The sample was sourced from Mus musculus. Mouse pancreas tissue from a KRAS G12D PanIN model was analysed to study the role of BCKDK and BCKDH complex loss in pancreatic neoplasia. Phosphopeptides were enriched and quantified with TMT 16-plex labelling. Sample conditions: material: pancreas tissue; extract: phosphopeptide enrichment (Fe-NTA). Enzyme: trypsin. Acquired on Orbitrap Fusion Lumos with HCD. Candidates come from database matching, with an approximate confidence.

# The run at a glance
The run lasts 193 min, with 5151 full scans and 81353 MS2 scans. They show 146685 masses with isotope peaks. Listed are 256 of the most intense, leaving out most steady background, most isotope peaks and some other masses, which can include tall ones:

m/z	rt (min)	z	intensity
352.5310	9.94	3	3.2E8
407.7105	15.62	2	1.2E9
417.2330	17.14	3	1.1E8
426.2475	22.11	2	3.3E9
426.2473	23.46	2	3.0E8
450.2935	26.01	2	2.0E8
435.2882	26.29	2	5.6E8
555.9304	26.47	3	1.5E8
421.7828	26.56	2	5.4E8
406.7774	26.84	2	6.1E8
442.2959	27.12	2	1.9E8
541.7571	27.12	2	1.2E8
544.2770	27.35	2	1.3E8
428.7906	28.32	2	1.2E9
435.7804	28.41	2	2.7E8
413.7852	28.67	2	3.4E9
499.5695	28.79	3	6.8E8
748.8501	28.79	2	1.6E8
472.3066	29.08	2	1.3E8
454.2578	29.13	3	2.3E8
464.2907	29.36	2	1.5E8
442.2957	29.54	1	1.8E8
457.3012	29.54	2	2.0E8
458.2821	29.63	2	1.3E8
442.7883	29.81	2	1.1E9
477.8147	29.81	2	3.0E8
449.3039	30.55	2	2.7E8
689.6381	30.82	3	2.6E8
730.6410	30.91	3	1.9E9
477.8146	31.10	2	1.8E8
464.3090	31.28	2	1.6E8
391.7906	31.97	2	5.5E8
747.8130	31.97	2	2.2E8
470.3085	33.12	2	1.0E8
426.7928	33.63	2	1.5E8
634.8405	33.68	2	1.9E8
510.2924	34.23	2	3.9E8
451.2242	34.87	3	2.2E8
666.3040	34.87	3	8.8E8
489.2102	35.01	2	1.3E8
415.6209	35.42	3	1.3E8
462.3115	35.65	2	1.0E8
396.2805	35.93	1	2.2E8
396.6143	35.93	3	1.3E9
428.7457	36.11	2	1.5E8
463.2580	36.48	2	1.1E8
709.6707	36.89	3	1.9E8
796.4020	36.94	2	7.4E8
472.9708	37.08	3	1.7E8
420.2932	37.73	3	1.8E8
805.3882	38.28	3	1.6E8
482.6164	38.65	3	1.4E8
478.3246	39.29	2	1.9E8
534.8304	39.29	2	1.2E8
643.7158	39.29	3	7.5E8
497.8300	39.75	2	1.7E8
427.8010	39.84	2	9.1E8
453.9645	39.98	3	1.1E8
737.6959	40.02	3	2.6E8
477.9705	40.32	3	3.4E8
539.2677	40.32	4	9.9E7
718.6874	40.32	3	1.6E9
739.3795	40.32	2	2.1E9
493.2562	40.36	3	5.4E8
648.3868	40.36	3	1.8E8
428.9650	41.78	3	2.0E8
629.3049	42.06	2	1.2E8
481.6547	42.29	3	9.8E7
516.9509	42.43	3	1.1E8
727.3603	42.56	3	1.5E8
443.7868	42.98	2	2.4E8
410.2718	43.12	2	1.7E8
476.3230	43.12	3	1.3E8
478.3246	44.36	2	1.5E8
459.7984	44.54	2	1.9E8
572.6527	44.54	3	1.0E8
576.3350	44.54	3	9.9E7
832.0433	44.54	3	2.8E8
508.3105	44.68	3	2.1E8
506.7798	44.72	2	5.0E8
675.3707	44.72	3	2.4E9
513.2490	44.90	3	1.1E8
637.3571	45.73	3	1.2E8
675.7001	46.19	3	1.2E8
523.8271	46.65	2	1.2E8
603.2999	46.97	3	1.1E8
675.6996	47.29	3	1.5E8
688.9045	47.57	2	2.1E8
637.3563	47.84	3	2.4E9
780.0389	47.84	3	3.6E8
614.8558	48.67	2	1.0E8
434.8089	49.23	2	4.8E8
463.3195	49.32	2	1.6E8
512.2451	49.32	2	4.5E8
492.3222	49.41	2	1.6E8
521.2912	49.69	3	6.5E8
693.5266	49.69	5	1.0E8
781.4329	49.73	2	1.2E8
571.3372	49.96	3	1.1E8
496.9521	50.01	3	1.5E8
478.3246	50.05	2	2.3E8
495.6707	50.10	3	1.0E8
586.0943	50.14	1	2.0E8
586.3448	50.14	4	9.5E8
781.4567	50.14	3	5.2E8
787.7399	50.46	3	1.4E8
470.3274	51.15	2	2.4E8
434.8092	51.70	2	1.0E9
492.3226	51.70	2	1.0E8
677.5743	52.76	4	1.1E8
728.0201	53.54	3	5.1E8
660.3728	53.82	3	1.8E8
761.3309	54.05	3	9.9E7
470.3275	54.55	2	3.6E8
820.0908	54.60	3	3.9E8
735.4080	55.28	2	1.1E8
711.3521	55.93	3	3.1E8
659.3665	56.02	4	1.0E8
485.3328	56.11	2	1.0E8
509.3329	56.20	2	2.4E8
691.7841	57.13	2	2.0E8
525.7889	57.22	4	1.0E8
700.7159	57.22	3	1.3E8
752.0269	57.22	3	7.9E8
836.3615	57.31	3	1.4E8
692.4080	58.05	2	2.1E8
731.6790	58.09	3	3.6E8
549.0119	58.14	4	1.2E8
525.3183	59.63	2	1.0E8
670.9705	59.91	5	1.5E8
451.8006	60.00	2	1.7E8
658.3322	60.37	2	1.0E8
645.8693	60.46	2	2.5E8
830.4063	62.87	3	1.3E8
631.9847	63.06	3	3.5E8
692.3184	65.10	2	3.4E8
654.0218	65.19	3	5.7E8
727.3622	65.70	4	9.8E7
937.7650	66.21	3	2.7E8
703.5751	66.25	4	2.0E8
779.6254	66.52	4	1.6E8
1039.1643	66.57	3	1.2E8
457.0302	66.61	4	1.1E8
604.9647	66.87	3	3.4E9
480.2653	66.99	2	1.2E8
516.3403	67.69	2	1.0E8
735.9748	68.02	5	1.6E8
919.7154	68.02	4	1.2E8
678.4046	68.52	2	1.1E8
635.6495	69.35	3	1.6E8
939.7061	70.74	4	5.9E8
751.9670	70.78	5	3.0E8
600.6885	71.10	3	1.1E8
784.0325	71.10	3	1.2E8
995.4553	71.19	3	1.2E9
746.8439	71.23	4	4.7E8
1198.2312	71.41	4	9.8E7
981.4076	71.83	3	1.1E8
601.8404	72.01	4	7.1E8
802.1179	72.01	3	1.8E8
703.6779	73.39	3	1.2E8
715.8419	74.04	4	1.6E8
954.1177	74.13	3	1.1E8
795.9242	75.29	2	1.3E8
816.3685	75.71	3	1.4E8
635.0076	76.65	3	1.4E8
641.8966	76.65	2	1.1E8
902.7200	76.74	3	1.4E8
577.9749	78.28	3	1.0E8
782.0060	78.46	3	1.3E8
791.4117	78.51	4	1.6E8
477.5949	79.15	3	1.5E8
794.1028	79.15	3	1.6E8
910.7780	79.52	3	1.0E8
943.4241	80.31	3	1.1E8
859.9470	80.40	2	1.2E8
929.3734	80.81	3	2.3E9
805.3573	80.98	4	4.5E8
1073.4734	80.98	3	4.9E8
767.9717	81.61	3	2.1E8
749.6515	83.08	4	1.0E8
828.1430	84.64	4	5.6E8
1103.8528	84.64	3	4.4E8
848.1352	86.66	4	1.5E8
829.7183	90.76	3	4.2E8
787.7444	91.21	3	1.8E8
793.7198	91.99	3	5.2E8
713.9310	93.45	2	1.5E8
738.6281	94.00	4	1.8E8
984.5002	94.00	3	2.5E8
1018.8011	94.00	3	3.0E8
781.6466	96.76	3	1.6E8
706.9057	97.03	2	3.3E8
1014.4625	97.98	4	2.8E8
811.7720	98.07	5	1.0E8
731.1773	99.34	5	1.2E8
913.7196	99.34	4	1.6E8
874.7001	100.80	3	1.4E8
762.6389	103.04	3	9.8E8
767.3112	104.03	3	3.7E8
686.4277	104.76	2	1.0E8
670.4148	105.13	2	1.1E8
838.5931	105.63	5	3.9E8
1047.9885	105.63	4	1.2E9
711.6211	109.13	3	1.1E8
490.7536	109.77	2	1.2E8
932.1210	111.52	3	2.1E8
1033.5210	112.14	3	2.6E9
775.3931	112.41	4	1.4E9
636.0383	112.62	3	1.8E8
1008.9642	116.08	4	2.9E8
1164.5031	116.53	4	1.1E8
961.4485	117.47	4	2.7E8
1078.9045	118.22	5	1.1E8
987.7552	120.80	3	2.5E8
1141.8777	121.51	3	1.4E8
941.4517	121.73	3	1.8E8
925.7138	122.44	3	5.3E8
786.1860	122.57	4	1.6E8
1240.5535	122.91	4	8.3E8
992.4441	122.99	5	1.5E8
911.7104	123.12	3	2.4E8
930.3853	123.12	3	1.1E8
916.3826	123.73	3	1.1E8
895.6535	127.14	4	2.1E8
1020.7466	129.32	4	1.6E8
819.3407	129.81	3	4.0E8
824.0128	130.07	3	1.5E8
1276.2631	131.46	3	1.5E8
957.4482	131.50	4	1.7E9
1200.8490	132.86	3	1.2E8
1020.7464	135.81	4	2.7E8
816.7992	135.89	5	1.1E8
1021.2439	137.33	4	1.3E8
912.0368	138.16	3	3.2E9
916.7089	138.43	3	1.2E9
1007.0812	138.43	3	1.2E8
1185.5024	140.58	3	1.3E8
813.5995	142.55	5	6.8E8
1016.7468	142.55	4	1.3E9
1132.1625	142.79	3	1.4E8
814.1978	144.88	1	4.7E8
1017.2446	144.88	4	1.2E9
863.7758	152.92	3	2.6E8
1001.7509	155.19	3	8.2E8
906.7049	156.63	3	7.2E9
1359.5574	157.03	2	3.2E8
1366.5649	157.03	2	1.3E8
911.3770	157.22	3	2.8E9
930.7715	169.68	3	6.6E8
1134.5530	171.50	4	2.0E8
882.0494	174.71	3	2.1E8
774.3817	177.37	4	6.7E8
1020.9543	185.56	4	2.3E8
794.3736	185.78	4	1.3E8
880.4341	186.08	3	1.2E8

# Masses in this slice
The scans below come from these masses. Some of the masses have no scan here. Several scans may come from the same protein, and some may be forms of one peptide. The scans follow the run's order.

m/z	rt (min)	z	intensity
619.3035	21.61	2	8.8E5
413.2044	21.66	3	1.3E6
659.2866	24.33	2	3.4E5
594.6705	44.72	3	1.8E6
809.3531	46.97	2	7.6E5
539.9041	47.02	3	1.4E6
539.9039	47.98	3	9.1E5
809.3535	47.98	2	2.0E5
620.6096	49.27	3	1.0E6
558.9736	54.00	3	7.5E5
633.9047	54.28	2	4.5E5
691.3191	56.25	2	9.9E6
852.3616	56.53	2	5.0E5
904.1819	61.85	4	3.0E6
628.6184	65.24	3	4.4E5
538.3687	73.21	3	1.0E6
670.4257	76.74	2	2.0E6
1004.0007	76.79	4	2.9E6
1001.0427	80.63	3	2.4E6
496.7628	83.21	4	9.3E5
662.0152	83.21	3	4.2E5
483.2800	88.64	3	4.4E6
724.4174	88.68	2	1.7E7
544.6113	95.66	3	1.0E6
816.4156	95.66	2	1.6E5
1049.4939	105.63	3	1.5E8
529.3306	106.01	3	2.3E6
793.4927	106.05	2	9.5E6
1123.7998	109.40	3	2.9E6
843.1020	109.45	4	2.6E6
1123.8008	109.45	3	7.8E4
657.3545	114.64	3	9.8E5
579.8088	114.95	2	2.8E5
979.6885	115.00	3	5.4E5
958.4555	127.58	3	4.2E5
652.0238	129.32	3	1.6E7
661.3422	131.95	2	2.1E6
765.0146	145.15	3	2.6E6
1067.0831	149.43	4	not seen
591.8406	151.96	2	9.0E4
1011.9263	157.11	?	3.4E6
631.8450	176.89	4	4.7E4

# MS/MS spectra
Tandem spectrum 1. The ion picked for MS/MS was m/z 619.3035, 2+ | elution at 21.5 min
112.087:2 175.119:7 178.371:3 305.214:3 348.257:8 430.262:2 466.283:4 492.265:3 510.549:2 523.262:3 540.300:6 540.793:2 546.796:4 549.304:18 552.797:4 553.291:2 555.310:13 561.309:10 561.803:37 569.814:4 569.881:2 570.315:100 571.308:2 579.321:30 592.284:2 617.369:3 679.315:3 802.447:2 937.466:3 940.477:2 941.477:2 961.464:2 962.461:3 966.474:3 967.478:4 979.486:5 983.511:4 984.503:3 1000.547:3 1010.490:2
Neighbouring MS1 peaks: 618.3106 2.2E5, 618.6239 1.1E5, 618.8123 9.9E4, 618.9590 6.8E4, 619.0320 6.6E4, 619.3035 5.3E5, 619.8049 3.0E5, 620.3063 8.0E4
Best match: [TMTpro]-RSS[Phospho]ANYR (0.80); alternatively [TMTpro]-RS[Phospho]SANYR (0.20)
Too few site-determining ions to place the modification firmly.
Protein: Troponin I, cardiac muscle (Tnni3, P48787)
Annotated peaks (top candidate):
mz,ion
112.087,immonium R-NH3
175.119,y1
305.214,intact tag
523.262,y4
570.315,precursor-H3PO4(2+)
592.284,y5-H3PO4
617.369,b3-H3PO4
679.315,y6-H3PO4
802.447,b5-H3PO4

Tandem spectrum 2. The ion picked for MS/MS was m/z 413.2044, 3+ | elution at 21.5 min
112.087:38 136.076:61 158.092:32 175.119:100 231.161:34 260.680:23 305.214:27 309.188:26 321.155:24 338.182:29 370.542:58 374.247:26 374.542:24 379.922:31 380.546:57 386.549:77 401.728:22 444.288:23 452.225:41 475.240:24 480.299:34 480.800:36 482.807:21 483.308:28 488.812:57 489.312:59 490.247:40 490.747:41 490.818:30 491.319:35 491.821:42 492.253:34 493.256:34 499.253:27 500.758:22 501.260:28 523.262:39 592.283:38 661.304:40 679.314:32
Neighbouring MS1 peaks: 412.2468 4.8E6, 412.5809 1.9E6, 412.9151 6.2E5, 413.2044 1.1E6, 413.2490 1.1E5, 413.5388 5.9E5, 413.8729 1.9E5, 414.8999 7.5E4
Best match: [TMTpro]-RSS[Phospho]ANYR (0.80); alternatively [TMTpro]-RS[Phospho]SANYR (0.20)
Too few site-determining ions to place the modification firmly.
Protein: Troponin I, cardiac muscle (Tnni3, P48787)
Annotated peaks (top candidate):
mz,ion
112.087,immonium R-NH3
136.076,immonium Y
158.092,y1-NH3
175.119,y1
231.161,b1(2+)
305.214,intact tag
309.188,b3-H3PO4(2+)
321.155,y2-NH3
338.182,y2
380.546,precursor-H3PO4(3+)
401.728,b5-H3PO4(2+)
452.225,y3
523.262,y4
592.283,y5-H3PO4
679.314,y6-H3PO4

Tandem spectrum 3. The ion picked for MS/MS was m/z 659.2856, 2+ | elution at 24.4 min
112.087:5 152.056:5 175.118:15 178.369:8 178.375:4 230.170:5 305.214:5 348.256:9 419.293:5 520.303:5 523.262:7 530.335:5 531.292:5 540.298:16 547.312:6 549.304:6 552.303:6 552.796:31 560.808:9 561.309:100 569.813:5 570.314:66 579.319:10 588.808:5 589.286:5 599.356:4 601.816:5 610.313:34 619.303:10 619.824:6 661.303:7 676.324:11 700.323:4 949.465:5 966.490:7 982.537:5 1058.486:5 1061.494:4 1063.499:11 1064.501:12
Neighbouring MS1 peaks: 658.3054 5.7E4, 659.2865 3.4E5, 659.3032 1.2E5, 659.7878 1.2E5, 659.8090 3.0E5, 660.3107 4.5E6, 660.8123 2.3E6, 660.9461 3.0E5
Best match: [TMTpro]-RS[Phospho]S[Phospho]ANYR (0.75); alternatively [TMTpro]-RS[Phospho]SANY[Phospho]R (0.10)
Too few site-determining ions to place the modification firmly.
Protein: Troponin I, cardiac muscle (Tnni3, P48787)
Annotated peaks (top candidate):
mz,ion
112.087,immonium R-NH3
175.118,y1
305.214,intact tag
523.262,y4
530.335,b2-H3PO4
610.313,b2-H2O

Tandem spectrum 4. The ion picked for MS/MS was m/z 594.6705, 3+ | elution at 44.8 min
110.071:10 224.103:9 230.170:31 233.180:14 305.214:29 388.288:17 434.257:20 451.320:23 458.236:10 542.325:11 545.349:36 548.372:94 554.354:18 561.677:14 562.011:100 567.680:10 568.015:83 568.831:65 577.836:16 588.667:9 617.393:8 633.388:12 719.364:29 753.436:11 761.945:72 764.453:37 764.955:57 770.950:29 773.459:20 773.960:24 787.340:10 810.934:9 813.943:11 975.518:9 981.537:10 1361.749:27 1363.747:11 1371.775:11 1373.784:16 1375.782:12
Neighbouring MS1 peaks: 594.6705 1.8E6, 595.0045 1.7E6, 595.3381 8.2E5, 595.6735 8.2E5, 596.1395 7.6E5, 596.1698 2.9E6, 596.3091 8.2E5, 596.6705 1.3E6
Best match: [TMTpro]-EGSK[TMTpro]GS[Phospho]PK[TMTpro] (0.98)
Protein: Zinc finger protein 592 (Znf592, Q8BHZ4)
Annotated peaks:
mz,ion
305.214,intact tag
434.257,b1
451.320,y1
548.372,y2
562.011,precursor-H3PO4(3+)
568.831,b6-H3PO4(2+)
588.667,precursor-H2O(3+)
617.393,y3-H3PO4

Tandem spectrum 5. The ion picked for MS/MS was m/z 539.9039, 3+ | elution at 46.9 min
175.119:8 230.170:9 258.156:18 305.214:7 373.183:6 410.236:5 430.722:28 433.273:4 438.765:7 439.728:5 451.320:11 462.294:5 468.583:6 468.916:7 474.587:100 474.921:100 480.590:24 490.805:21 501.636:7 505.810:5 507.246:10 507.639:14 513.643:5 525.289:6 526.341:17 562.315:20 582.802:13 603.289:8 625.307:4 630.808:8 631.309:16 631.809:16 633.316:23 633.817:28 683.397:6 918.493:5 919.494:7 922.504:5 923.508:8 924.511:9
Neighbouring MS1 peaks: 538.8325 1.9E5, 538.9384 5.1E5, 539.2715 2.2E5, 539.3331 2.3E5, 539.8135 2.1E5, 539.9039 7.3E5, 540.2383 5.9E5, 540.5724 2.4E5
Best match: [TMTpro]-AGETRFT[Phospho]DT[Phospho]R (0.85); alternatively [TMTpro]-AGET[Phospho]RFTDT[Phospho]R (0.05)
Too few site-determining ions to place the modification firmly.
Protein: Elongation factor 2 (Eef2, P58252)
Annotated peaks (top candidate):
mz,ion
175.119,y1
258.156,y2-H3PO4
305.214,intact tag
373.183,y3-H3PO4
410.236,b5(2+)
433.273,b2
507.246,precursor-H3PO4(3+)
525.289,b7-H3PO4(2+)
562.315,b3
582.802,b8-H3PO4(2+)

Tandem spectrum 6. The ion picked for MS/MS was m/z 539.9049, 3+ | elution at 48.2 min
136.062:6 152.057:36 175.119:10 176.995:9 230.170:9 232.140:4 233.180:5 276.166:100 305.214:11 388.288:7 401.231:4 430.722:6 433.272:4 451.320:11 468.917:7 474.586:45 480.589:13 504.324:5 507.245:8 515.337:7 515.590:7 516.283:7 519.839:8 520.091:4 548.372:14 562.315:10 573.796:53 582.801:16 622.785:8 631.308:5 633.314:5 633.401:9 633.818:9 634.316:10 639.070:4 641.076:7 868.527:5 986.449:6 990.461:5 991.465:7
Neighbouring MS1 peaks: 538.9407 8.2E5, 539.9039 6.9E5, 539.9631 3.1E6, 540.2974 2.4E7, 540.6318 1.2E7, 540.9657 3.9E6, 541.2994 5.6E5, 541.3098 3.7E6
Same precursor as scan 5. A modification may sit on another residue here, which would move the fragments between the two sites. The peaks in common include scan 5's b2, b3 and y1.
Best match: [TMTpro]-AGET[Phospho]RFT[Phospho]DTR (0.95)
Protein: Elongation factor 2 (Eef2, P58252)
Annotated peaks:
mz,ion
175.119,y1
276.166,y2
305.214,intact tag
401.231,b5-H3PO4(2+)
433.272,b2
507.245,precursor-H3PO4(3+)
562.315,b3
622.785,b8-H3PO4(2+)

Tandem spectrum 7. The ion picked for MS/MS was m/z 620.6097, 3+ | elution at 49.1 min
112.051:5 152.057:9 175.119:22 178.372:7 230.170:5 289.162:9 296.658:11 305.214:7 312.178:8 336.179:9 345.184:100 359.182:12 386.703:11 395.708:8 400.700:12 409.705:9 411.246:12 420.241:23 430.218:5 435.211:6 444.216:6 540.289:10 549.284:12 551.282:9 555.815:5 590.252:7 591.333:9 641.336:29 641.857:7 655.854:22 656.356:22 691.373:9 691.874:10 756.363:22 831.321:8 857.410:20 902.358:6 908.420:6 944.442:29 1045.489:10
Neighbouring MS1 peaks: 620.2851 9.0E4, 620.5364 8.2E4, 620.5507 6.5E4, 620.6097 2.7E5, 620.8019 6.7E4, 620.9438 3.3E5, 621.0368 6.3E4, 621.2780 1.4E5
Best match: [TMTpro]-DMS[Phospho]PTSTDTEVHR (0.98)
Protein: AHNAK nucleoprotein 2 (Ahnak2, A0A7N9VR94)
Annotated peaks:
mz,ion
175.119,y1
305.214,intact tag
312.178,y2
411.246,y3
420.241,b1
540.289,y4
551.282,b2
641.336,y5
756.363,y6
857.410,y7
944.442,y8
1045.489,y9

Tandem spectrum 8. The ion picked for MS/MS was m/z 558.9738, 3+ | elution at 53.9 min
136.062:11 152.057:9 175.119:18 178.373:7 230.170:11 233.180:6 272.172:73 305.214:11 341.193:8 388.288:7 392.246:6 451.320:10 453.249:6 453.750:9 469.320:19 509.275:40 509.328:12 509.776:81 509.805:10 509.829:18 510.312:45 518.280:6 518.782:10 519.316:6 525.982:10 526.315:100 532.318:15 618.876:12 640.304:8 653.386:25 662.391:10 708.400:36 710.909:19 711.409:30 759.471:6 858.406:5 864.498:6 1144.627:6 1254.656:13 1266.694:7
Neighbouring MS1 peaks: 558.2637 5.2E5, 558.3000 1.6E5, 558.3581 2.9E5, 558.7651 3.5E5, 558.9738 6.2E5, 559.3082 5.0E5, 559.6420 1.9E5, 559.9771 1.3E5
Best match: [TMTpro]-SIK[TMTpro]PSDS[Phospho]PR (0.85); alternatively [TMTpro]-SLK[TMTpro]PSDS[Phospho]PR (0.10)
I/L variants: identical fragment masses.
Protein: Zinc finger protein 592 (Znf592, Q8BHZ4) (or a close relative)
Annotated peaks (top candidate):
mz,ion
175.119,y1
272.172,y2
305.214,intact tag
341.193,y3-H3PO4
392.246,b1
469.320,b3(2+)
509.328,b4-NH3(2+)
526.315,precursor-H3PO4(3+)
618.876,b6(2+)
640.304,y6-H3PO4
653.386,b7-H3PO4(2+)

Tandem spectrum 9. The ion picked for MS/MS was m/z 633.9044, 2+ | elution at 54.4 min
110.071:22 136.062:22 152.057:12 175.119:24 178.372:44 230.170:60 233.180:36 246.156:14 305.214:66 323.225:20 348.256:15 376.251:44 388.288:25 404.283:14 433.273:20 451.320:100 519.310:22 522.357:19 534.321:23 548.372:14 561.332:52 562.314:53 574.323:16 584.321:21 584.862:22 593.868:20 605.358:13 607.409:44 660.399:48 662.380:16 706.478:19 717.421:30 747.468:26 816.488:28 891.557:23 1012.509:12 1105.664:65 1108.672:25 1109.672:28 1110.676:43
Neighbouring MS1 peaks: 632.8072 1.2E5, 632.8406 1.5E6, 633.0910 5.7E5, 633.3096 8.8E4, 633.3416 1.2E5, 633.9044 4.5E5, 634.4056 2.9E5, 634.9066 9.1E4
Best match: [TMTpro]-AGQVGVK[TMTpro] (0.99)
Protein: AHNAK nucleoprotein 2 (Ahnak2, A0A7N9VR94)
Annotated peaks:
mz,ion
305.214,intact tag
348.256,a1
376.251,b1
433.273,b2
451.320,y1
561.332,b3
607.409,y3
660.399,b4
706.478,y4
717.421,b5
816.488,b6
891.557,y6

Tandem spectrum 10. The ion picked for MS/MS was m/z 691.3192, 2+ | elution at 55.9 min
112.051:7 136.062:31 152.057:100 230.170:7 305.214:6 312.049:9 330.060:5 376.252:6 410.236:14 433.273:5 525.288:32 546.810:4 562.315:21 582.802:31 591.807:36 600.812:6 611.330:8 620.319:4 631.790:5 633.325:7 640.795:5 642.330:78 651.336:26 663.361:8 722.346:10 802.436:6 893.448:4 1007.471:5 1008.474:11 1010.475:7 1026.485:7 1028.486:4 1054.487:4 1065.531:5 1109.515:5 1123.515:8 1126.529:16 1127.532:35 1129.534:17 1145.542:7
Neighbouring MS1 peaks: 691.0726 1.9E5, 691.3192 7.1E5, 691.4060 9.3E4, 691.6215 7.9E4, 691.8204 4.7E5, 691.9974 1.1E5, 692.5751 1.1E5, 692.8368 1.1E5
Relative to scan 5, this peptide measures about 236.07 Da lighter. The peaks in common include that scan's b2, b3 and b5(2+).
Best match: [TMTpro]-AGETRFT[Phospho]DT (0.99)
Protein: Elongation factor 2 (Eef2, P58252)
Annotated peaks:
mz,ion
305.214,intact tag
376.252,b1
410.236,b5(2+)
433.273,b2
525.288,b7-H3PO4(2+)
562.315,b3
582.802,b8-H3PO4(2+)
631.790,b8(2+)
642.330,precursor-H3PO4(2+)
663.361,b4
722.346,y6-H3PO4
802.436,b5-NH3
1129.534,b7-H2O

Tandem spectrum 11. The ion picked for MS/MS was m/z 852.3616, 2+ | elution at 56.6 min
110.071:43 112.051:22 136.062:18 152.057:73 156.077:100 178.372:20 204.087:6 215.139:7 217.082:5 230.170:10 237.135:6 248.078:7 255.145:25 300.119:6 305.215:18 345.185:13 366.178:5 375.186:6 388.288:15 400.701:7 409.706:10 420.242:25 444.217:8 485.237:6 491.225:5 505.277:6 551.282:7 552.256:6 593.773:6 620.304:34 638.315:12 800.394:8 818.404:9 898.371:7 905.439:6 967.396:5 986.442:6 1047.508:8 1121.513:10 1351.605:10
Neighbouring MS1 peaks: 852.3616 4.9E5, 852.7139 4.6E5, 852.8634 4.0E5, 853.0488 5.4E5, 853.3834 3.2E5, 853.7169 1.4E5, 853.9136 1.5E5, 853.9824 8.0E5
Against scan 7, this peptide measures about 156.10 Da lighter. Recurring here: scan 7's b1 and b2. Shifted by that mass: that scan's y2 to 156.077 (y1 here), y3 to 255.145 (y2 here), y5 to 485.237 (y4 here).
Best match: [TMTpro]-DMS[Phospho]PTSTDTEVH (0.95)
Protein: AHNAK nucleoprotein 2 (Ahnak2, A0A7N9VR94)
Annotated peaks:
mz,ion
110.071,immonium H
156.077,y1
217.082,int. TD
237.135,y2-H2O
255.145,y2
305.215,intact tag
366.178,y3-H2O
420.242,b1
485.237,y4
551.282,b2
620.304,b3-H3PO4
818.404,b5-H3PO4
898.371,b5-H2O
905.439,b6-H3PO4
986.442,y9
1121.513,b8-H3PO4
1351.605,b10-H3PO4

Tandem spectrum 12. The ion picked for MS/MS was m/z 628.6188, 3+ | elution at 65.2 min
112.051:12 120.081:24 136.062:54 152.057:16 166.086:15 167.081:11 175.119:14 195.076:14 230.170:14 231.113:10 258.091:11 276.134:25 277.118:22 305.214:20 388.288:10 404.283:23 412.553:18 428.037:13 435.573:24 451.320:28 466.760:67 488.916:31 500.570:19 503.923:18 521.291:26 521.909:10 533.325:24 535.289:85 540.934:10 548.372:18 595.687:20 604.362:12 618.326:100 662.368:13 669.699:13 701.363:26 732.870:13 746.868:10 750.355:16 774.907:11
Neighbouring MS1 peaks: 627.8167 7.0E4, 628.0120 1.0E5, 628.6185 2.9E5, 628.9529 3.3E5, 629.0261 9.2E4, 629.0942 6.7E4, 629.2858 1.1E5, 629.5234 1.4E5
Best match: [TMTpro]-VEEGGRHPS[Phospho]PC[Carbamidomethyl]QF (0.99)
Protein: Histone-lysine N-methyltransferase 2D (Kmt2d, Q6PDK2)
Annotated peaks:
mz,ion
120.081,immonium F
166.086,y1
258.091,int. PC[Carbamidomethyl]
276.134,y2-H2O
277.118,y2-NH3
305.214,intact tag
404.283,b1
466.760,b6(2+)
533.325,b2
535.289,b7(2+)
618.326,b9-H3PO4(2+)
662.368,b3
746.868,b11-H3PO4(2+)

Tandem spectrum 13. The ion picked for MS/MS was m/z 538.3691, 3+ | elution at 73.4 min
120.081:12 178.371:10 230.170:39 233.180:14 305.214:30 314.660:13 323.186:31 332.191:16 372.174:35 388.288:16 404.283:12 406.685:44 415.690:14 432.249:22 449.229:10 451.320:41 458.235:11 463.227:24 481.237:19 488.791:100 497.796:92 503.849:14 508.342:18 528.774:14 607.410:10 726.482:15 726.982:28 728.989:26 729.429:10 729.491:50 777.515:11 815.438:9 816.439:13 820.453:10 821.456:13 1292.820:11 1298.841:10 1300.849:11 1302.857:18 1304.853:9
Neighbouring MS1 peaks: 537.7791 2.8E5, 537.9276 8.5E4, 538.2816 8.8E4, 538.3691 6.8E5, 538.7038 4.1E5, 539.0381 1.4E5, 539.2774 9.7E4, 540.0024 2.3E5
Best match: [TMTpro]-K[TMTpro]VGIVGK[TMTpro] (0.90)
Protein: Large ribosomal subunit protein eL43 (Rpl37a, P61514)
Annotated peaks:
mz,ion
305.214,intact tag
451.320,y1
503.849,b4(2+)
508.342,y2
607.410,y3
777.515,y5

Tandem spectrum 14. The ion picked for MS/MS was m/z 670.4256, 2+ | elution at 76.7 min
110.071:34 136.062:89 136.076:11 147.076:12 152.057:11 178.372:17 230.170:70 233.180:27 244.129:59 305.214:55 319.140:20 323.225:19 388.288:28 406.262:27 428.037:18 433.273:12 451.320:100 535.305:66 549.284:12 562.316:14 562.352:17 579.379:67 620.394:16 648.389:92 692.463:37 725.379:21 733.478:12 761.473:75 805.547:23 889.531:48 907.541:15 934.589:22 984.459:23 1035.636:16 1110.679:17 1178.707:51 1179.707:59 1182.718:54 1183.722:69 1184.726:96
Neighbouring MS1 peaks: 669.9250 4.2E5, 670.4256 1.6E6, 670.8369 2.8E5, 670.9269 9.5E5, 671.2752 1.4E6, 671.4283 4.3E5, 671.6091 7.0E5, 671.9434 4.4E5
Best match: [TMTpro]-TQ[Deamidated]LLGAK[TMTpro] (0.40); alternatively [TMTpro]-Q[Deamidated]TLLGAK[TMTpro] (0.10)
These differ by one swap of neighbours.
Annotated peaks (top candidate):
mz,ion
305.214,intact tag
406.262,b1
451.320,y1
535.305,b2
562.352,y3-NH3
579.379,y3
620.394,a3
648.389,b3
692.463,y4
733.478,a4
761.473,b4
805.547,y5
889.531,b6
934.589,y6

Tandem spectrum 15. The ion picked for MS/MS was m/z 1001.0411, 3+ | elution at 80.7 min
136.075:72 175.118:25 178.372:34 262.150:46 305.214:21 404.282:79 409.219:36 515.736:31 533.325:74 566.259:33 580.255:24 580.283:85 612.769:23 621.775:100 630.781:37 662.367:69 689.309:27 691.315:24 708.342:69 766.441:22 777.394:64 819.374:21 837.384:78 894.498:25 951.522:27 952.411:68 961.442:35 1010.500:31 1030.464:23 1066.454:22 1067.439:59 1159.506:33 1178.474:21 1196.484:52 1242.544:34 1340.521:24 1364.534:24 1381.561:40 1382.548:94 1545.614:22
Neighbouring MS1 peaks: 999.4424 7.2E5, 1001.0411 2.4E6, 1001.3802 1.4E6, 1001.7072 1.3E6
Best match: none found

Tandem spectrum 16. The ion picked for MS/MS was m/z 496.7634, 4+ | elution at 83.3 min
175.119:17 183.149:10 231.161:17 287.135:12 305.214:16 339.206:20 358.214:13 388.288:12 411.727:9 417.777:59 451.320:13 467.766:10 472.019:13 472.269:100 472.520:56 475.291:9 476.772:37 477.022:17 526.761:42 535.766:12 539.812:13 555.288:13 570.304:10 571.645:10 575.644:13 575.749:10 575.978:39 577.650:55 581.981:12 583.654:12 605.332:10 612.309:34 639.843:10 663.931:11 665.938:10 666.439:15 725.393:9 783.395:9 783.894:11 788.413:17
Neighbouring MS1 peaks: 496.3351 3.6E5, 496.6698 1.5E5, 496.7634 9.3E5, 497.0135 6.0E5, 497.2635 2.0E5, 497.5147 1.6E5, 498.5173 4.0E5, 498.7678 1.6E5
Best match: [TMTpro]-RFS[Phospho]MEDLNK[TMTpro]R (0.99)
Protein: Cyclin-dependent kinase 18 (Cdk18, Q04899)
Annotated peaks:
mz,ion
175.119,y1
231.161,b1(2+)
305.214,intact tag
339.206,b3-H3PO4(2+)
417.777,y4(2+)
472.269,precursor-H3PO4(4+)
472.520,precursor-H3PO4(4+) iso1
475.291,y5(2+)
526.761,b6-H3PO4(2+)
539.812,y6(2+)
575.749,b6(2+)
605.332,y7(2+)
639.843,y8-H3PO4(2+)

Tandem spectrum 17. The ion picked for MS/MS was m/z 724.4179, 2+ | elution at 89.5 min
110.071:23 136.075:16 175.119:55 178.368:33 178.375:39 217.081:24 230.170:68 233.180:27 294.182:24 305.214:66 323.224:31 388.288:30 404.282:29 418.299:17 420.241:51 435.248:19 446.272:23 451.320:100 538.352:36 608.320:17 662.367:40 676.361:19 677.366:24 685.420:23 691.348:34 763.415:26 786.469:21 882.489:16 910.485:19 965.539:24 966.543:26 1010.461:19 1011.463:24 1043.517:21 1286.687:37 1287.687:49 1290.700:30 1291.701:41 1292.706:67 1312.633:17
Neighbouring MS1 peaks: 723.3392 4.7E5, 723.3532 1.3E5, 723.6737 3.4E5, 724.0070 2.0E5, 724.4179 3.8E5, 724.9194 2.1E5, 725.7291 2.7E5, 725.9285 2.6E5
Best match: [TMTpro]-DLETFSK[TMTpro] (0.98)
Protein: Protein disulfide-isomerase A2 (Pdia2, D3Z6P0) (or a close relative)
Annotated peaks:
mz,ion
305.214,intact tag
420.241,b1
451.320,y1
538.352,y2
662.367,b3
685.420,y3
763.415,b4
786.469,y4
882.489,a5
910.485,b5

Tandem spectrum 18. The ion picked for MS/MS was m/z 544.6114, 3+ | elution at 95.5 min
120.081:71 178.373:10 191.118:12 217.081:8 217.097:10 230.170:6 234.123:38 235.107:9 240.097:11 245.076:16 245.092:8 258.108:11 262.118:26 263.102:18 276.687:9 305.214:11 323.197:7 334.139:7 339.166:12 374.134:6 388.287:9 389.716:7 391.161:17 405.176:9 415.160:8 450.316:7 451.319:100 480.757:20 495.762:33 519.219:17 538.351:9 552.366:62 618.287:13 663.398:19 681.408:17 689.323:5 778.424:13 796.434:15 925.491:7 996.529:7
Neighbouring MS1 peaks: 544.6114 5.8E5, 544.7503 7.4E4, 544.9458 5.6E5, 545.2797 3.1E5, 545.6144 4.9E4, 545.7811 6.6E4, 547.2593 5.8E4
Best match: NFEQVAFDETK[TMTpro] (0.99)
Protein: Protein disulfide-isomerase A2 (Pdia2, D3Z6P0)
Annotated peaks:
mz,ion
120.081,immonium F
217.081,int. DE-CO
234.123,a2
235.107,int. FD-CO
240.097,int. EQ-H2O
245.076,int. DE
245.092,b2-NH3
258.108,int. EQ
262.118,b2
263.102,int. FD
276.687,y2(2+)
305.214,intact tag
334.139,int. AFD
374.134,b3-NH3
389.716,y4-H2O(2+)
391.161,b3
405.176,int. FEQ
451.319,y1
519.219,b4
552.366,y2
618.287,b5
663.398,y3-H2O
681.408,y3
689.323,b6
778.424,y4-H2O
796.434,y4
925.491,y5-H2O
996.529,y6-H2O

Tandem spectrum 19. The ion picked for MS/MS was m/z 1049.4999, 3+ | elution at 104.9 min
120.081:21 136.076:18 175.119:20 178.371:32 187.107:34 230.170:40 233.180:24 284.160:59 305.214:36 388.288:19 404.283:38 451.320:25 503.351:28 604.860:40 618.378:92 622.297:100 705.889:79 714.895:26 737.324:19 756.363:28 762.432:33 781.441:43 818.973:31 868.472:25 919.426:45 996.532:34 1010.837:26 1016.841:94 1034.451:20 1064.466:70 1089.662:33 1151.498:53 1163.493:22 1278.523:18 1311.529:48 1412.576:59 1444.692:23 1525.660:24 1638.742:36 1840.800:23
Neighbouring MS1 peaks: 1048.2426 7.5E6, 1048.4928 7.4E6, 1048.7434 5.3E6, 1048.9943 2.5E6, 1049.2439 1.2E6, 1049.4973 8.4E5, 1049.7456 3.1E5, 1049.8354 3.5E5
Best match: [TMTpro]-S[Phospho]LSK[TMTpro]SDSDLLTC[Carbamidomethyl]SPTEDATMGSR (0.55); alternatively [TMTpro]-SLSK[TMTpro]S[Phospho]DSDLLTC[Carbamidomethyl]SPTEDATMGSR (0.15); alternatively [TMTpro]-SLS[Phospho]K[TMTpro]SDSDLLTC[Carbamidomethyl]SPTEDATMGSR (0.15)
Too few site-determining ions to place the modification firmly.
Protein: Ankyrin repeat and SAM domain-containing protein 1A (Anks1a, P59672)
Annotated peaks (top candidate):
mz,ion
175.119,y1
305.214,intact tag
604.860,b6-H3PO4(2+)
622.297,y6
705.889,b8-H3PO4(2+)
737.324,y7
762.432,b9-H3PO4(2+)
818.973,b10-H3PO4(2+)
1016.841,precursor-H3PO4(3+)
1064.466,y10
1151.498,y11
1311.529,y12
1412.576,y13
1525.660,y14
1638.742,y15
1840.800,y17

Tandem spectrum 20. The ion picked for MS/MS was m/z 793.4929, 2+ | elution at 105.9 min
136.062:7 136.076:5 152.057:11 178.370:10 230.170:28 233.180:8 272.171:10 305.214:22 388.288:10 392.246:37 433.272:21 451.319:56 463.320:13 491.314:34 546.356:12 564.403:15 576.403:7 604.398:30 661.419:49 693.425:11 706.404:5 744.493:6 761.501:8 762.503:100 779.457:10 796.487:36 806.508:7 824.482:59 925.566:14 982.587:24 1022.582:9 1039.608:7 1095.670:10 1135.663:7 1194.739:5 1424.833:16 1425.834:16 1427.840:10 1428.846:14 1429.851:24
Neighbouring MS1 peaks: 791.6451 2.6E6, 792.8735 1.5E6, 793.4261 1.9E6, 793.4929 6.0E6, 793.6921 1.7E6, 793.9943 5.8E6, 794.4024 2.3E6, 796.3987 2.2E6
Best match: [TMTpro]-SVLGYPTLK[TMTpro] (0.99)
Protein: Protein disulfide-isomerase A2 (Pdia2, D3Z6P0)
Annotated peaks:
mz,ion
136.076,immonium Y
305.214,intact tag
392.246,b1
451.319,y1
463.320,a2
491.314,b2
564.403,y2
576.403,a3
604.398,b3
661.419,b4
744.493,y4-H2O
762.503,y4
796.487,a5
824.482,b5
925.566,y5
982.587,y6
1022.582,b7
1095.670,y7
1135.663,b8
1194.739,y8

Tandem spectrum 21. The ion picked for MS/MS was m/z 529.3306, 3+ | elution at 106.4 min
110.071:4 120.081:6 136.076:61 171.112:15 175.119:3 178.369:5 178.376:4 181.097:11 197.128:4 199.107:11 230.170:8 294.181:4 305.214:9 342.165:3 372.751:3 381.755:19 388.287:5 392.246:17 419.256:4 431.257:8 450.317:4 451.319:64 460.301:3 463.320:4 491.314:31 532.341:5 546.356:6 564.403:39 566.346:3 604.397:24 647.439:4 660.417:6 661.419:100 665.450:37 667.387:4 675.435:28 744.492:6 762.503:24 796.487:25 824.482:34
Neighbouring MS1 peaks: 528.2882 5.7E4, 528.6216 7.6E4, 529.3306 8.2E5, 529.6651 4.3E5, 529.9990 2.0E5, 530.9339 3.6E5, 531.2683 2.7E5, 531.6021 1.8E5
The same neutral mass as scan 20, in a different charge state and at about the same time. Recurring here: that scan's b1, b2, b3, b4, b5, y1, y2 and y4.
Best match: [TMTpro]-SVLGYPTLK[TMTpro] (0.99)
Protein: Protein disulfide-isomerase A2 (Pdia2, D3Z6P0)
Annotated peaks:
mz,ion
136.076,immonium Y
171.112,int. LG
181.097,int. PT-H2O
199.107,int. PT
305.214,intact tag
372.751,y4-H2O(2+)
381.755,y4(2+)
392.246,b1
451.319,y1
463.320,a2
491.314,b2
564.403,y2
604.397,b3
647.439,y3-H2O
661.419,b4
665.450,y3
744.492,y4-H2O
762.503,y4
796.487,a5
824.482,b5

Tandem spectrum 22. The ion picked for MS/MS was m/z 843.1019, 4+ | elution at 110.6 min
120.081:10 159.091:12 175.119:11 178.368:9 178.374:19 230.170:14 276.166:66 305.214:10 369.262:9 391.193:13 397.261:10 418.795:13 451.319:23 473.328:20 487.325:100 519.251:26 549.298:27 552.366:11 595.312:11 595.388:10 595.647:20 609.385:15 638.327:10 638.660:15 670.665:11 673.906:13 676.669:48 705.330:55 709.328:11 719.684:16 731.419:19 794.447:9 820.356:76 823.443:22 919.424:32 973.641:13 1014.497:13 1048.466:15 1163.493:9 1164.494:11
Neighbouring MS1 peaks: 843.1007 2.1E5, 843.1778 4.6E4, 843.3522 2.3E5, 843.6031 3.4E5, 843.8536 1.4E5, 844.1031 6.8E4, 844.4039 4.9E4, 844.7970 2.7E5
Best match: [TMTpro]-K[TMTpro]VHPFEDS[Phospho]DS[Phospho]S[Phospho]EDEVDWQDTR (0.95)
Protein: Serine/threonine-protein kinase RIO3 (Riok3, Q9DBU3)
Annotated peaks:
mz,ion
120.081,immonium F
159.091,immonium W
175.119,y1
276.166,y2
305.214,intact tag
369.262,b1(2+)
391.193,y3
418.795,b2(2+)
487.325,b3(2+)
519.251,y4
609.385,b5(2+)
673.906,b6(2+)
705.330,y5
731.419,b7(2+)
820.356,y6
823.443,b9-H3PO4(2+)
919.424,y7
973.641,b3
1048.466,y8
1163.493,y9
1164.494,y9 iso1

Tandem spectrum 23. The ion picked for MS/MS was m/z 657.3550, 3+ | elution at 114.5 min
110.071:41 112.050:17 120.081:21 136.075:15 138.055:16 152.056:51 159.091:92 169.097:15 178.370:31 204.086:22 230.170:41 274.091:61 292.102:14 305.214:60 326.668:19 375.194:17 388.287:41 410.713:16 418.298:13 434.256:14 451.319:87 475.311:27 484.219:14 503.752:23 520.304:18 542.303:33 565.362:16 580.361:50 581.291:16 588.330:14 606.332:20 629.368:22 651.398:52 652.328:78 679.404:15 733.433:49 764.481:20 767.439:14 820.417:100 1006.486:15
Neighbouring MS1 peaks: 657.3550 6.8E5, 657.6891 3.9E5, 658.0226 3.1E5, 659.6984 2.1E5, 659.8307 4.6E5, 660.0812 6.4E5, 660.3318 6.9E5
Best match: [TMTpro]-EM[Oxidation]APAWEALAEK[TMTpro] (0.99)
Protein: Protein disulfide-isomerase A2 (Pdia2, D3Z6P0)
Annotated peaks:
mz,ion
159.091,immonium W
169.097,int. AP
305.214,intact tag
434.256,b1
451.319,y1
484.219,int. PAWE
580.361,y2
581.291,b2
588.330,b3-CH4SO
651.398,y3
652.328,b3
764.481,y4
820.417,b5

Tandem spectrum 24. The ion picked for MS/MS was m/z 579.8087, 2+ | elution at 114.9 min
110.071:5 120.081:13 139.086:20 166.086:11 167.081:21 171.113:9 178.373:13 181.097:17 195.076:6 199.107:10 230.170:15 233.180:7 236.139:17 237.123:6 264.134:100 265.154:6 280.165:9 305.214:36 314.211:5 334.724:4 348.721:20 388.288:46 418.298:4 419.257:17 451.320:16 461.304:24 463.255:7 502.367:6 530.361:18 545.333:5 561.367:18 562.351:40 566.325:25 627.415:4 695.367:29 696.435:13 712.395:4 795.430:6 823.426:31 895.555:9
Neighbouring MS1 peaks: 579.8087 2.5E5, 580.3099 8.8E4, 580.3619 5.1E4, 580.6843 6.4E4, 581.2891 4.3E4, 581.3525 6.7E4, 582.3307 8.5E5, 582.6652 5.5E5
Best match: [TMTpro]-NFEQVAF (0.98)
Protein: Protein disulfide-isomerase A2 (Pdia2, D3Z6P0)
Annotated peaks:
mz,ion
120.081,immonium F
166.086,y1
237.123,y2
305.214,intact tag
419.257,b1
566.325,b2
695.367,b3
795.430,a4
823.426,b4

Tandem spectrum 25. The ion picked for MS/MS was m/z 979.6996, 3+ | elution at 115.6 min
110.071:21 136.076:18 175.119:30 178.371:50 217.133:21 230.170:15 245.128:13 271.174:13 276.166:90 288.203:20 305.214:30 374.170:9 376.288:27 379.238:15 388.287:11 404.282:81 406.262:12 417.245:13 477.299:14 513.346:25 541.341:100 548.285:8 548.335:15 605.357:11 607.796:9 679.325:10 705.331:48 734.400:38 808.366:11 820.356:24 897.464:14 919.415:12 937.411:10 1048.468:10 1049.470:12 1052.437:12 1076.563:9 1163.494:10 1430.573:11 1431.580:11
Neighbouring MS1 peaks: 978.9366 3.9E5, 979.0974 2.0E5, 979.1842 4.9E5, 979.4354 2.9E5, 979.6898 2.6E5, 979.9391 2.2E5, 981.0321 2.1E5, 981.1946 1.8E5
Relative to scan 22, this peptide measures about 432.30 Da lighter. The peaks in common include scan 22's y1, y2, y5, y6, y8 and y9. Shifted by that mass, divided by the ion's charge: scan 22's b3 to 541.341 (b2 here), b3(2+) to 271.174 (b2(2+) here).
Best match: [TMTpro]-VHPFEDS[Phospho]DS[Phospho]S[Phospho]EDEVDWQDTR (0.80)
Protein: Serine/threonine-protein kinase RIO3 (Riok3, Q9DBU3), if the peptide is right
Annotated peaks:
mz,ion
110.071,immonium H
175.119,y1
217.133,int. PF-CO
245.128,int. PF
271.174,b2(2+)
276.166,y2
305.214,intact tag
374.170,y3-NH3
376.288,a1
404.282,b1
513.346,a2
541.341,b2
705.331,y5
820.356,y6
1048.468,y8
1049.470,y8 iso1
1163.494,y9

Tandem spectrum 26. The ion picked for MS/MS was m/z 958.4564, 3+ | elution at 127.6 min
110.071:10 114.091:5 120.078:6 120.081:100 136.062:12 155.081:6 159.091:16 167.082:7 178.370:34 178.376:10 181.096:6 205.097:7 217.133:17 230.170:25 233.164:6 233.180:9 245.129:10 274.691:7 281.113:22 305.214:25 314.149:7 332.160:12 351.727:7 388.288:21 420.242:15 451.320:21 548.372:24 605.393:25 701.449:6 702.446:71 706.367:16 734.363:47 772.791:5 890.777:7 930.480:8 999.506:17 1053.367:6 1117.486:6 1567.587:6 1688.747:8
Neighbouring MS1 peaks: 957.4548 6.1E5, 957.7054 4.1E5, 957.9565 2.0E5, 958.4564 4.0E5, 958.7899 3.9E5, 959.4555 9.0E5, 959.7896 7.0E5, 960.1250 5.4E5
Best match: [TMTpro]-DQGEPVS[Phospho]PSEDEPFSWPGPK[TMTpro] (0.80)
Protein: Rho GTPase-activating protein 21 (Arhgap21, Q6DFV3), if the peptide is right
Annotated peaks:
mz,ion
120.081,immonium F
155.081,int. PG
159.091,immonium W
217.133,int. PF-CO
245.129,int. PF
274.691,y2(2+)
305.214,intact tag
314.149,int. PFS-H2O
332.160,int. PFS
351.727,y4(2+)
420.242,b1
451.320,y1
548.372,y2
605.393,y3
702.446,y4
706.367,a4
734.363,b4
930.480,b6
999.506,b7-H3PO4

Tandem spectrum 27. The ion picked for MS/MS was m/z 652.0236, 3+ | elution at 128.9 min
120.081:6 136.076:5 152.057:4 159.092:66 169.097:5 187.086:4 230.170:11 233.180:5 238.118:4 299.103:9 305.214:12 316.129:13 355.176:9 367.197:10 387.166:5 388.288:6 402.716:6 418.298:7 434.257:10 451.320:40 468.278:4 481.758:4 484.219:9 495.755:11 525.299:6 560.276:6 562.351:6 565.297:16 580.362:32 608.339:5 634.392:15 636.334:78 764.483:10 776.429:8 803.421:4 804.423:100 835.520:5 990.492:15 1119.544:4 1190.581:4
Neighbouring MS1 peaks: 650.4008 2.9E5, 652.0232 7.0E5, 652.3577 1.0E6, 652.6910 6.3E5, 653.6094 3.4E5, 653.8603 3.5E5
Compared with scan 23, this peptide measures about 15.99 Da lighter. Shared peaks include that scan's b1, y1, y2 and y4. Shifted by that mass: that scan's b2 to 565.297, b3 to 636.334, b5 to 804.423.
Best match: [TMTpro]-EMAPAWEALAEK[TMTpro] (0.99)
Protein: Protein disulfide-isomerase A2 (Pdia2, D3Z6P0)
Annotated peaks:
mz,ion
159.092,immonium W
169.097,int. AP
305.214,intact tag
316.129,int. WE
355.176,int. PAW
387.166,int. AWE
434.257,b1
451.320,y1
484.219,int. PAWE
562.351,y2-H2O
565.297,b2
580.362,y2
608.339,a3
636.334,b3
764.483,y4
776.429,a5
804.423,b5
835.520,y5
1119.544,b7
1190.581,b8

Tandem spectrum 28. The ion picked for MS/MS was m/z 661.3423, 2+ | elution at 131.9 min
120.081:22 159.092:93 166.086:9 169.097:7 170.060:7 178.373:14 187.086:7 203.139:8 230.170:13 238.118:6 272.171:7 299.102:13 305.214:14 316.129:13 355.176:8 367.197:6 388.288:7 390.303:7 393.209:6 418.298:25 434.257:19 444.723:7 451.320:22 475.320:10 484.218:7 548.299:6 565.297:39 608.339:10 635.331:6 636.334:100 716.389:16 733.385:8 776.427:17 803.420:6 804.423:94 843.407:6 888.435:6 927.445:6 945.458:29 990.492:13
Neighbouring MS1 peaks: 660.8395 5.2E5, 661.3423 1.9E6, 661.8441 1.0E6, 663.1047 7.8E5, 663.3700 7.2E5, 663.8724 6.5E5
Against scan 27, this peptide measures about 632.38 Da lighter. Recurring here: scan 27's b1, b2, b3 and b5. Shifted by that mass: scan 27's y5 to 203.139 (y2 here).
Best match: [TMTpro]-EMAPAWEAL (0.99)
Protein: Protein disulfide-isomerase A2 (Pdia2, D3Z6P0)
Annotated peaks:
mz,ion
159.092,immonium W
169.097,int. AP
203.139,y2
305.214,intact tag
316.129,int. WE
355.176,int. PAW
434.257,b1
484.218,int. PAWE
565.297,b2
608.339,a3
636.334,b3
733.385,b4
776.427,a5
804.423,b5
888.435,y8

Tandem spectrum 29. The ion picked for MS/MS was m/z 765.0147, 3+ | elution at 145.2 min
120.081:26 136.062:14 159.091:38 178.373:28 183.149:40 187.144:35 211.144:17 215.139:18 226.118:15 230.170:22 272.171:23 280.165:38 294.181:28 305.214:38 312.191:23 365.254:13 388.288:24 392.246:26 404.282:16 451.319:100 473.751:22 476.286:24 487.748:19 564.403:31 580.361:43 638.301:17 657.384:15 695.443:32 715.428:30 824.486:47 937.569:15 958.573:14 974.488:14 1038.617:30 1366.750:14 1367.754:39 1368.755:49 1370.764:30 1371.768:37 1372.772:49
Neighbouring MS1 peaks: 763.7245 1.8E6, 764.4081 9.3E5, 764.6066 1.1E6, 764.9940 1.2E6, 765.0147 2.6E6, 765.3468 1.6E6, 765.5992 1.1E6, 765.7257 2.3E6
Best match: [TMTpro]-SPS[Phospho]FAS[Phospho]EWDEIEK[TMTpro] (0.85)
Protein: Ankyrin repeat and SAM domain-containing protein 1A (Anks1a, P59672)
Annotated peaks:
mz,ion
120.081,immonium F
159.091,immonium W
305.214,intact tag
392.246,b1
451.319,y1
580.361,y2

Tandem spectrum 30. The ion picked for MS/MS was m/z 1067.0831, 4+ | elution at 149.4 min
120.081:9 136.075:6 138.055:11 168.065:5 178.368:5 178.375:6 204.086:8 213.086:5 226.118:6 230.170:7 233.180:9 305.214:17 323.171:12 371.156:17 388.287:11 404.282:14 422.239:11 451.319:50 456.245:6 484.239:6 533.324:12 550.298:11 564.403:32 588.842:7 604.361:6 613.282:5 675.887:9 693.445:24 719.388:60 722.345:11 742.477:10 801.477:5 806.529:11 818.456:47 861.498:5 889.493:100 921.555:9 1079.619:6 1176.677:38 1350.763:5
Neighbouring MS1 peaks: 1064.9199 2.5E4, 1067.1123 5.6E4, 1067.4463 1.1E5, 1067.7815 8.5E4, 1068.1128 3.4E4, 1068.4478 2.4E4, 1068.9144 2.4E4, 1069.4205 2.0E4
Best match: [TMTpro]-VEADVAPPQVQGDLK[TMTpro]T[Phospho]PDLSVQLPSADLELK[TMTpro] (0.55); alternatively [TMTpro]-VEADVAPPQVQGDLK[TMTpro]TPDLS[Phospho]VQLPSADLELK[TMTpro] (0.35)
Too few site-determining ions to place the modification firmly.
Protein: AHNAK nucleoprotein 2 (Ahnak2, A0A7N9VR94)
Annotated peaks (top candidate):
mz,ion
213.086,int. PD
226.118,int. PQ
305.214,intact tag
323.171,int. PPQ
371.156,int. PSAD
404.282,b1
422.239,int. PPQV
451.319,y1
484.239,int. PSADL
533.324,b2
550.298,int. PPQVQ
564.403,y2
588.842,y8(2+)
604.361,b3
613.282,int. PSADLE
693.445,y3
719.388,b4
806.529,y4
818.456,b5
861.498,a6
889.493,b6
921.555,y5
1079.619,y7
1176.677,y8

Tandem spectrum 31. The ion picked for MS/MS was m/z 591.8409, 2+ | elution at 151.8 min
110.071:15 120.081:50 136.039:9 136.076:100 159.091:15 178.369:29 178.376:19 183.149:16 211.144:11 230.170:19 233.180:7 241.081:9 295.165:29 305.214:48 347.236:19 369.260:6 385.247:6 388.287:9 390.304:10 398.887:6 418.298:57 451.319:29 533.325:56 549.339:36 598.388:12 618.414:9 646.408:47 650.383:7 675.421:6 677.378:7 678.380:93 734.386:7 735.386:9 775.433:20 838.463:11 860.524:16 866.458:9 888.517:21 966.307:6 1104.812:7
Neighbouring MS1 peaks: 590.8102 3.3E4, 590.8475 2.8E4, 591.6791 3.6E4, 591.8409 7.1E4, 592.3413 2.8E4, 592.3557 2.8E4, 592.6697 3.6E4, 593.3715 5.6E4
Best match: [TMTpro]-LMEPIYL (0.95)
Protein: Elongation factor 2 (Eef2, P58252)
Annotated peaks:
mz,ion
136.076,immonium Y
183.149,int. PI-CO
211.144,int. PI
295.165,y2
305.214,intact tag
390.304,a1
418.298,b1
549.339,b2
650.383,a3
678.380,b3
775.433,b4
860.524,a5
888.517,b5

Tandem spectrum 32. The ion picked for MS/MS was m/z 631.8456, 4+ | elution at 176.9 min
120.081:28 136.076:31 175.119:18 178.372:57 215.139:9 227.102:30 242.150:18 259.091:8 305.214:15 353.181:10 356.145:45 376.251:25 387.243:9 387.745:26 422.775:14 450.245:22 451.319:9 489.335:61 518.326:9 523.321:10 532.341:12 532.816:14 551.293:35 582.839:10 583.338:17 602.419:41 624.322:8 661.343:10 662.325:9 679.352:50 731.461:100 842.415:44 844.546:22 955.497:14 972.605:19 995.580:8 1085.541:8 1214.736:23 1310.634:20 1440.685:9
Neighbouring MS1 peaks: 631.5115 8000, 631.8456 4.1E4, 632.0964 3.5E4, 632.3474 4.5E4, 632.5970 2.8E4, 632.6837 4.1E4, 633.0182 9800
Best match: [TMTpro]-ALLELQLEPEELYQTFQR (0.50); alternatively [TMTpro]-ALLELQLEPEEIYQTFQR (0.50)
I/L variants: identical fragment masses.
Protein: Elongation factor 2 (Eef2, P58252)
Annotated peaks (top candidate):
mz,ion
120.081,immonium F
136.076,immonium Y
175.119,y1
227.102,int. EP
242.150,int. LQ
259.091,int. EE
305.214,intact tag
356.145,int. EPE
376.251,b1
450.245,y3
489.335,b2
551.293,y4
602.419,b3
661.343,y5-H2O
662.325,y5-NH3
679.352,y5
731.461,b4
842.415,y6
844.546,b5
955.497,y7
972.605,b6
1214.736,b8
1310.634,y10

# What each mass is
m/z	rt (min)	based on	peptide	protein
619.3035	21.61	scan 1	[TMTpro]-RSS[Phospho]ANYR (site uncertain)	Tnni3
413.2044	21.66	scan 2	[TMTpro]-RSS[Phospho]ANYR (site uncertain)	Tnni3
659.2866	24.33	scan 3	[TMTpro]-RS[Phospho]S[Phospho]ANYR (site uncertain)	Tnni3
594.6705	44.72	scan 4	[TMTpro]-EGSK[TMTpro]GS[Phospho]PK[TMTpro]	Znf592
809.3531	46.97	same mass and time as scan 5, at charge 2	[TMTpro]-AGETRFT[Phospho]DT[Phospho]R (site uncertain)	Eef2
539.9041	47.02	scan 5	[TMTpro]-AGETRFT[Phospho]DT[Phospho]R (site uncertain)	Eef2
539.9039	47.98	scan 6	[TMTpro]-AGET[Phospho]RFT[Phospho]DTR	Eef2
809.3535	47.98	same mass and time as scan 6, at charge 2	[TMTpro]-AGET[Phospho]RFT[Phospho]DTR	Eef2
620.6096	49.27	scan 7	[TMTpro]-DMS[Phospho]PTSTDTEVHR	Ahnak2
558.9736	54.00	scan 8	[TMTpro]-SIK[TMTpro]PSDS[Phospho]PR	Znf592 (or a close relative)
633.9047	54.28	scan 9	[TMTpro]-AGQVGVK[TMTpro]	Ahnak2
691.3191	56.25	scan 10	[TMTpro]-AGETRFT[Phospho]DT	Eef2
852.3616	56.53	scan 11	[TMTpro]-DMS[Phospho]PTSTDTEVH	Ahnak2
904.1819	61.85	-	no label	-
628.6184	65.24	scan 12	[TMTpro]-VEEGGRHPS[Phospho]PC[Carbamidomethyl]QF	Kmt2d
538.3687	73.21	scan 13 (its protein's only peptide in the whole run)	[TMTpro]-K[TMTpro]VGIVGK[TMTpro]	Rpl37a (rests on one peptide)
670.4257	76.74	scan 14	[TMTpro]-TQ[Deamidated]LLGAK[TMTpro] (only a guess)	-
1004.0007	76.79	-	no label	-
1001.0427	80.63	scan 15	no label	-
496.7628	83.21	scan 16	[TMTpro]-RFS[Phospho]MEDLNK[TMTpro]R	Cdk18
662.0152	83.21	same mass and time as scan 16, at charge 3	[TMTpro]-RFS[Phospho]MEDLNK[TMTpro]R	Cdk18
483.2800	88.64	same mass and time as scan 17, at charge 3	[TMTpro]-DLETFSK[TMTpro]	Pdia2 (or a close relative)
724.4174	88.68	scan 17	[TMTpro]-DLETFSK[TMTpro]	Pdia2 (or a close relative)
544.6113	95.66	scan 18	NFEQVAFDETK[TMTpro]	Pdia2
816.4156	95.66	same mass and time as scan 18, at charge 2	NFEQVAFDETK[TMTpro]	Pdia2
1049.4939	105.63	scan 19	[TMTpro]-S[Phospho]LSK[TMTpro]SDSDLLTC[Carbamidomethyl]SPTEDATMGSR (site uncertain)	Anks1a
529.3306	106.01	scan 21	[TMTpro]-SVLGYPTLK[TMTpro]	Pdia2
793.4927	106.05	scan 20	[TMTpro]-SVLGYPTLK[TMTpro]	Pdia2
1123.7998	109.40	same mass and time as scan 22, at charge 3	[TMTpro]-K[TMTpro]VHPFEDS[Phospho]DS[Phospho]S[Phospho]EDEVDWQDTR	Riok3
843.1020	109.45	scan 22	[TMTpro]-K[TMTpro]VHPFEDS[Phospho]DS[Phospho]S[Phospho]EDEVDWQDTR	Riok3
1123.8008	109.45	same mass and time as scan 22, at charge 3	[TMTpro]-K[TMTpro]VHPFEDS[Phospho]DS[Phospho]S[Phospho]EDEVDWQDTR	Riok3
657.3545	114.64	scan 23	[TMTpro]-EM[Oxidation]APAWEALAEK[TMTpro]	Pdia2
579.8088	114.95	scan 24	[TMTpro]-NFEQVAF	Pdia2
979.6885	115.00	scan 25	[TMTpro]-VHPFEDS[Phospho]DS[Phospho]S[Phospho]EDEVDWQDTR (uncertain)	Riok3, if the peptide is right
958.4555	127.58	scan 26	[TMTpro]-DQGEPVS[Phospho]PSEDEPFSWPGPK[TMTpro] (uncertain)	Arhgap21, if the peptide is right
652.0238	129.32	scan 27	[TMTpro]-EMAPAWEALAEK[TMTpro]	Pdia2
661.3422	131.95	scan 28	[TMTpro]-EMAPAWEAL	Pdia2
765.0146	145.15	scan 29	[TMTpro]-SPS[Phospho]FAS[Phospho]EWDEIEK[TMTpro]	Anks1a
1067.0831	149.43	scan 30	[TMTpro]-VEADVAPPQVQGDLK[TMTpro]T[Phospho]PDLSVQLPSADLELK[TMTpro] (site uncertain)	Ahnak2
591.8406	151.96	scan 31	[TMTpro]-LMEPIYL	Eef2
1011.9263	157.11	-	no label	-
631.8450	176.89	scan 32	[TMTpro]-ALLELQLEPEELYQTFQR (I or L uncertain)	Eef2

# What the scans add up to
- Scans 4 and 8: 2 peptides of Zinc finger protein 592 (Znf592, Q8BHZ4). These scans cover residues 315-322 and 340-348 of its 1262 residues. 1 of the peptides could also come from a close relative.
- Scans 5, 6, 10, 31 and 32: 4 peptides of Elongation factor 2 (Eef2, P58252). These scans cover residues 51-60, 163-180 and 740-746 of its 858 residues.
- Scans 7, 9, 11 and 30: 4 peptides of AHNAK nucleoprotein 2 (Ahnak2, A0A7N9VR94). These scans cover residues 284-296 and 525-562 of its 3501 residues.
- Scans 17, 18, 20, 21, 23, 24, 27 and 28: 6 peptides of Protein disulfide-isomerase A2 (Pdia2, D3Z6P0). These scans cover residues 400-410, 426-437, 460-468 and 486-492 of its 527 residues. 1 of the peptides could also come from a close relative.
- Scans 19 and 29: 2 peptides of Ankyrin repeat and SAM domain-containing protein 1A (Anks1a, P59672). These scans cover residues 638-660 and 677-689 of its 1150 residues.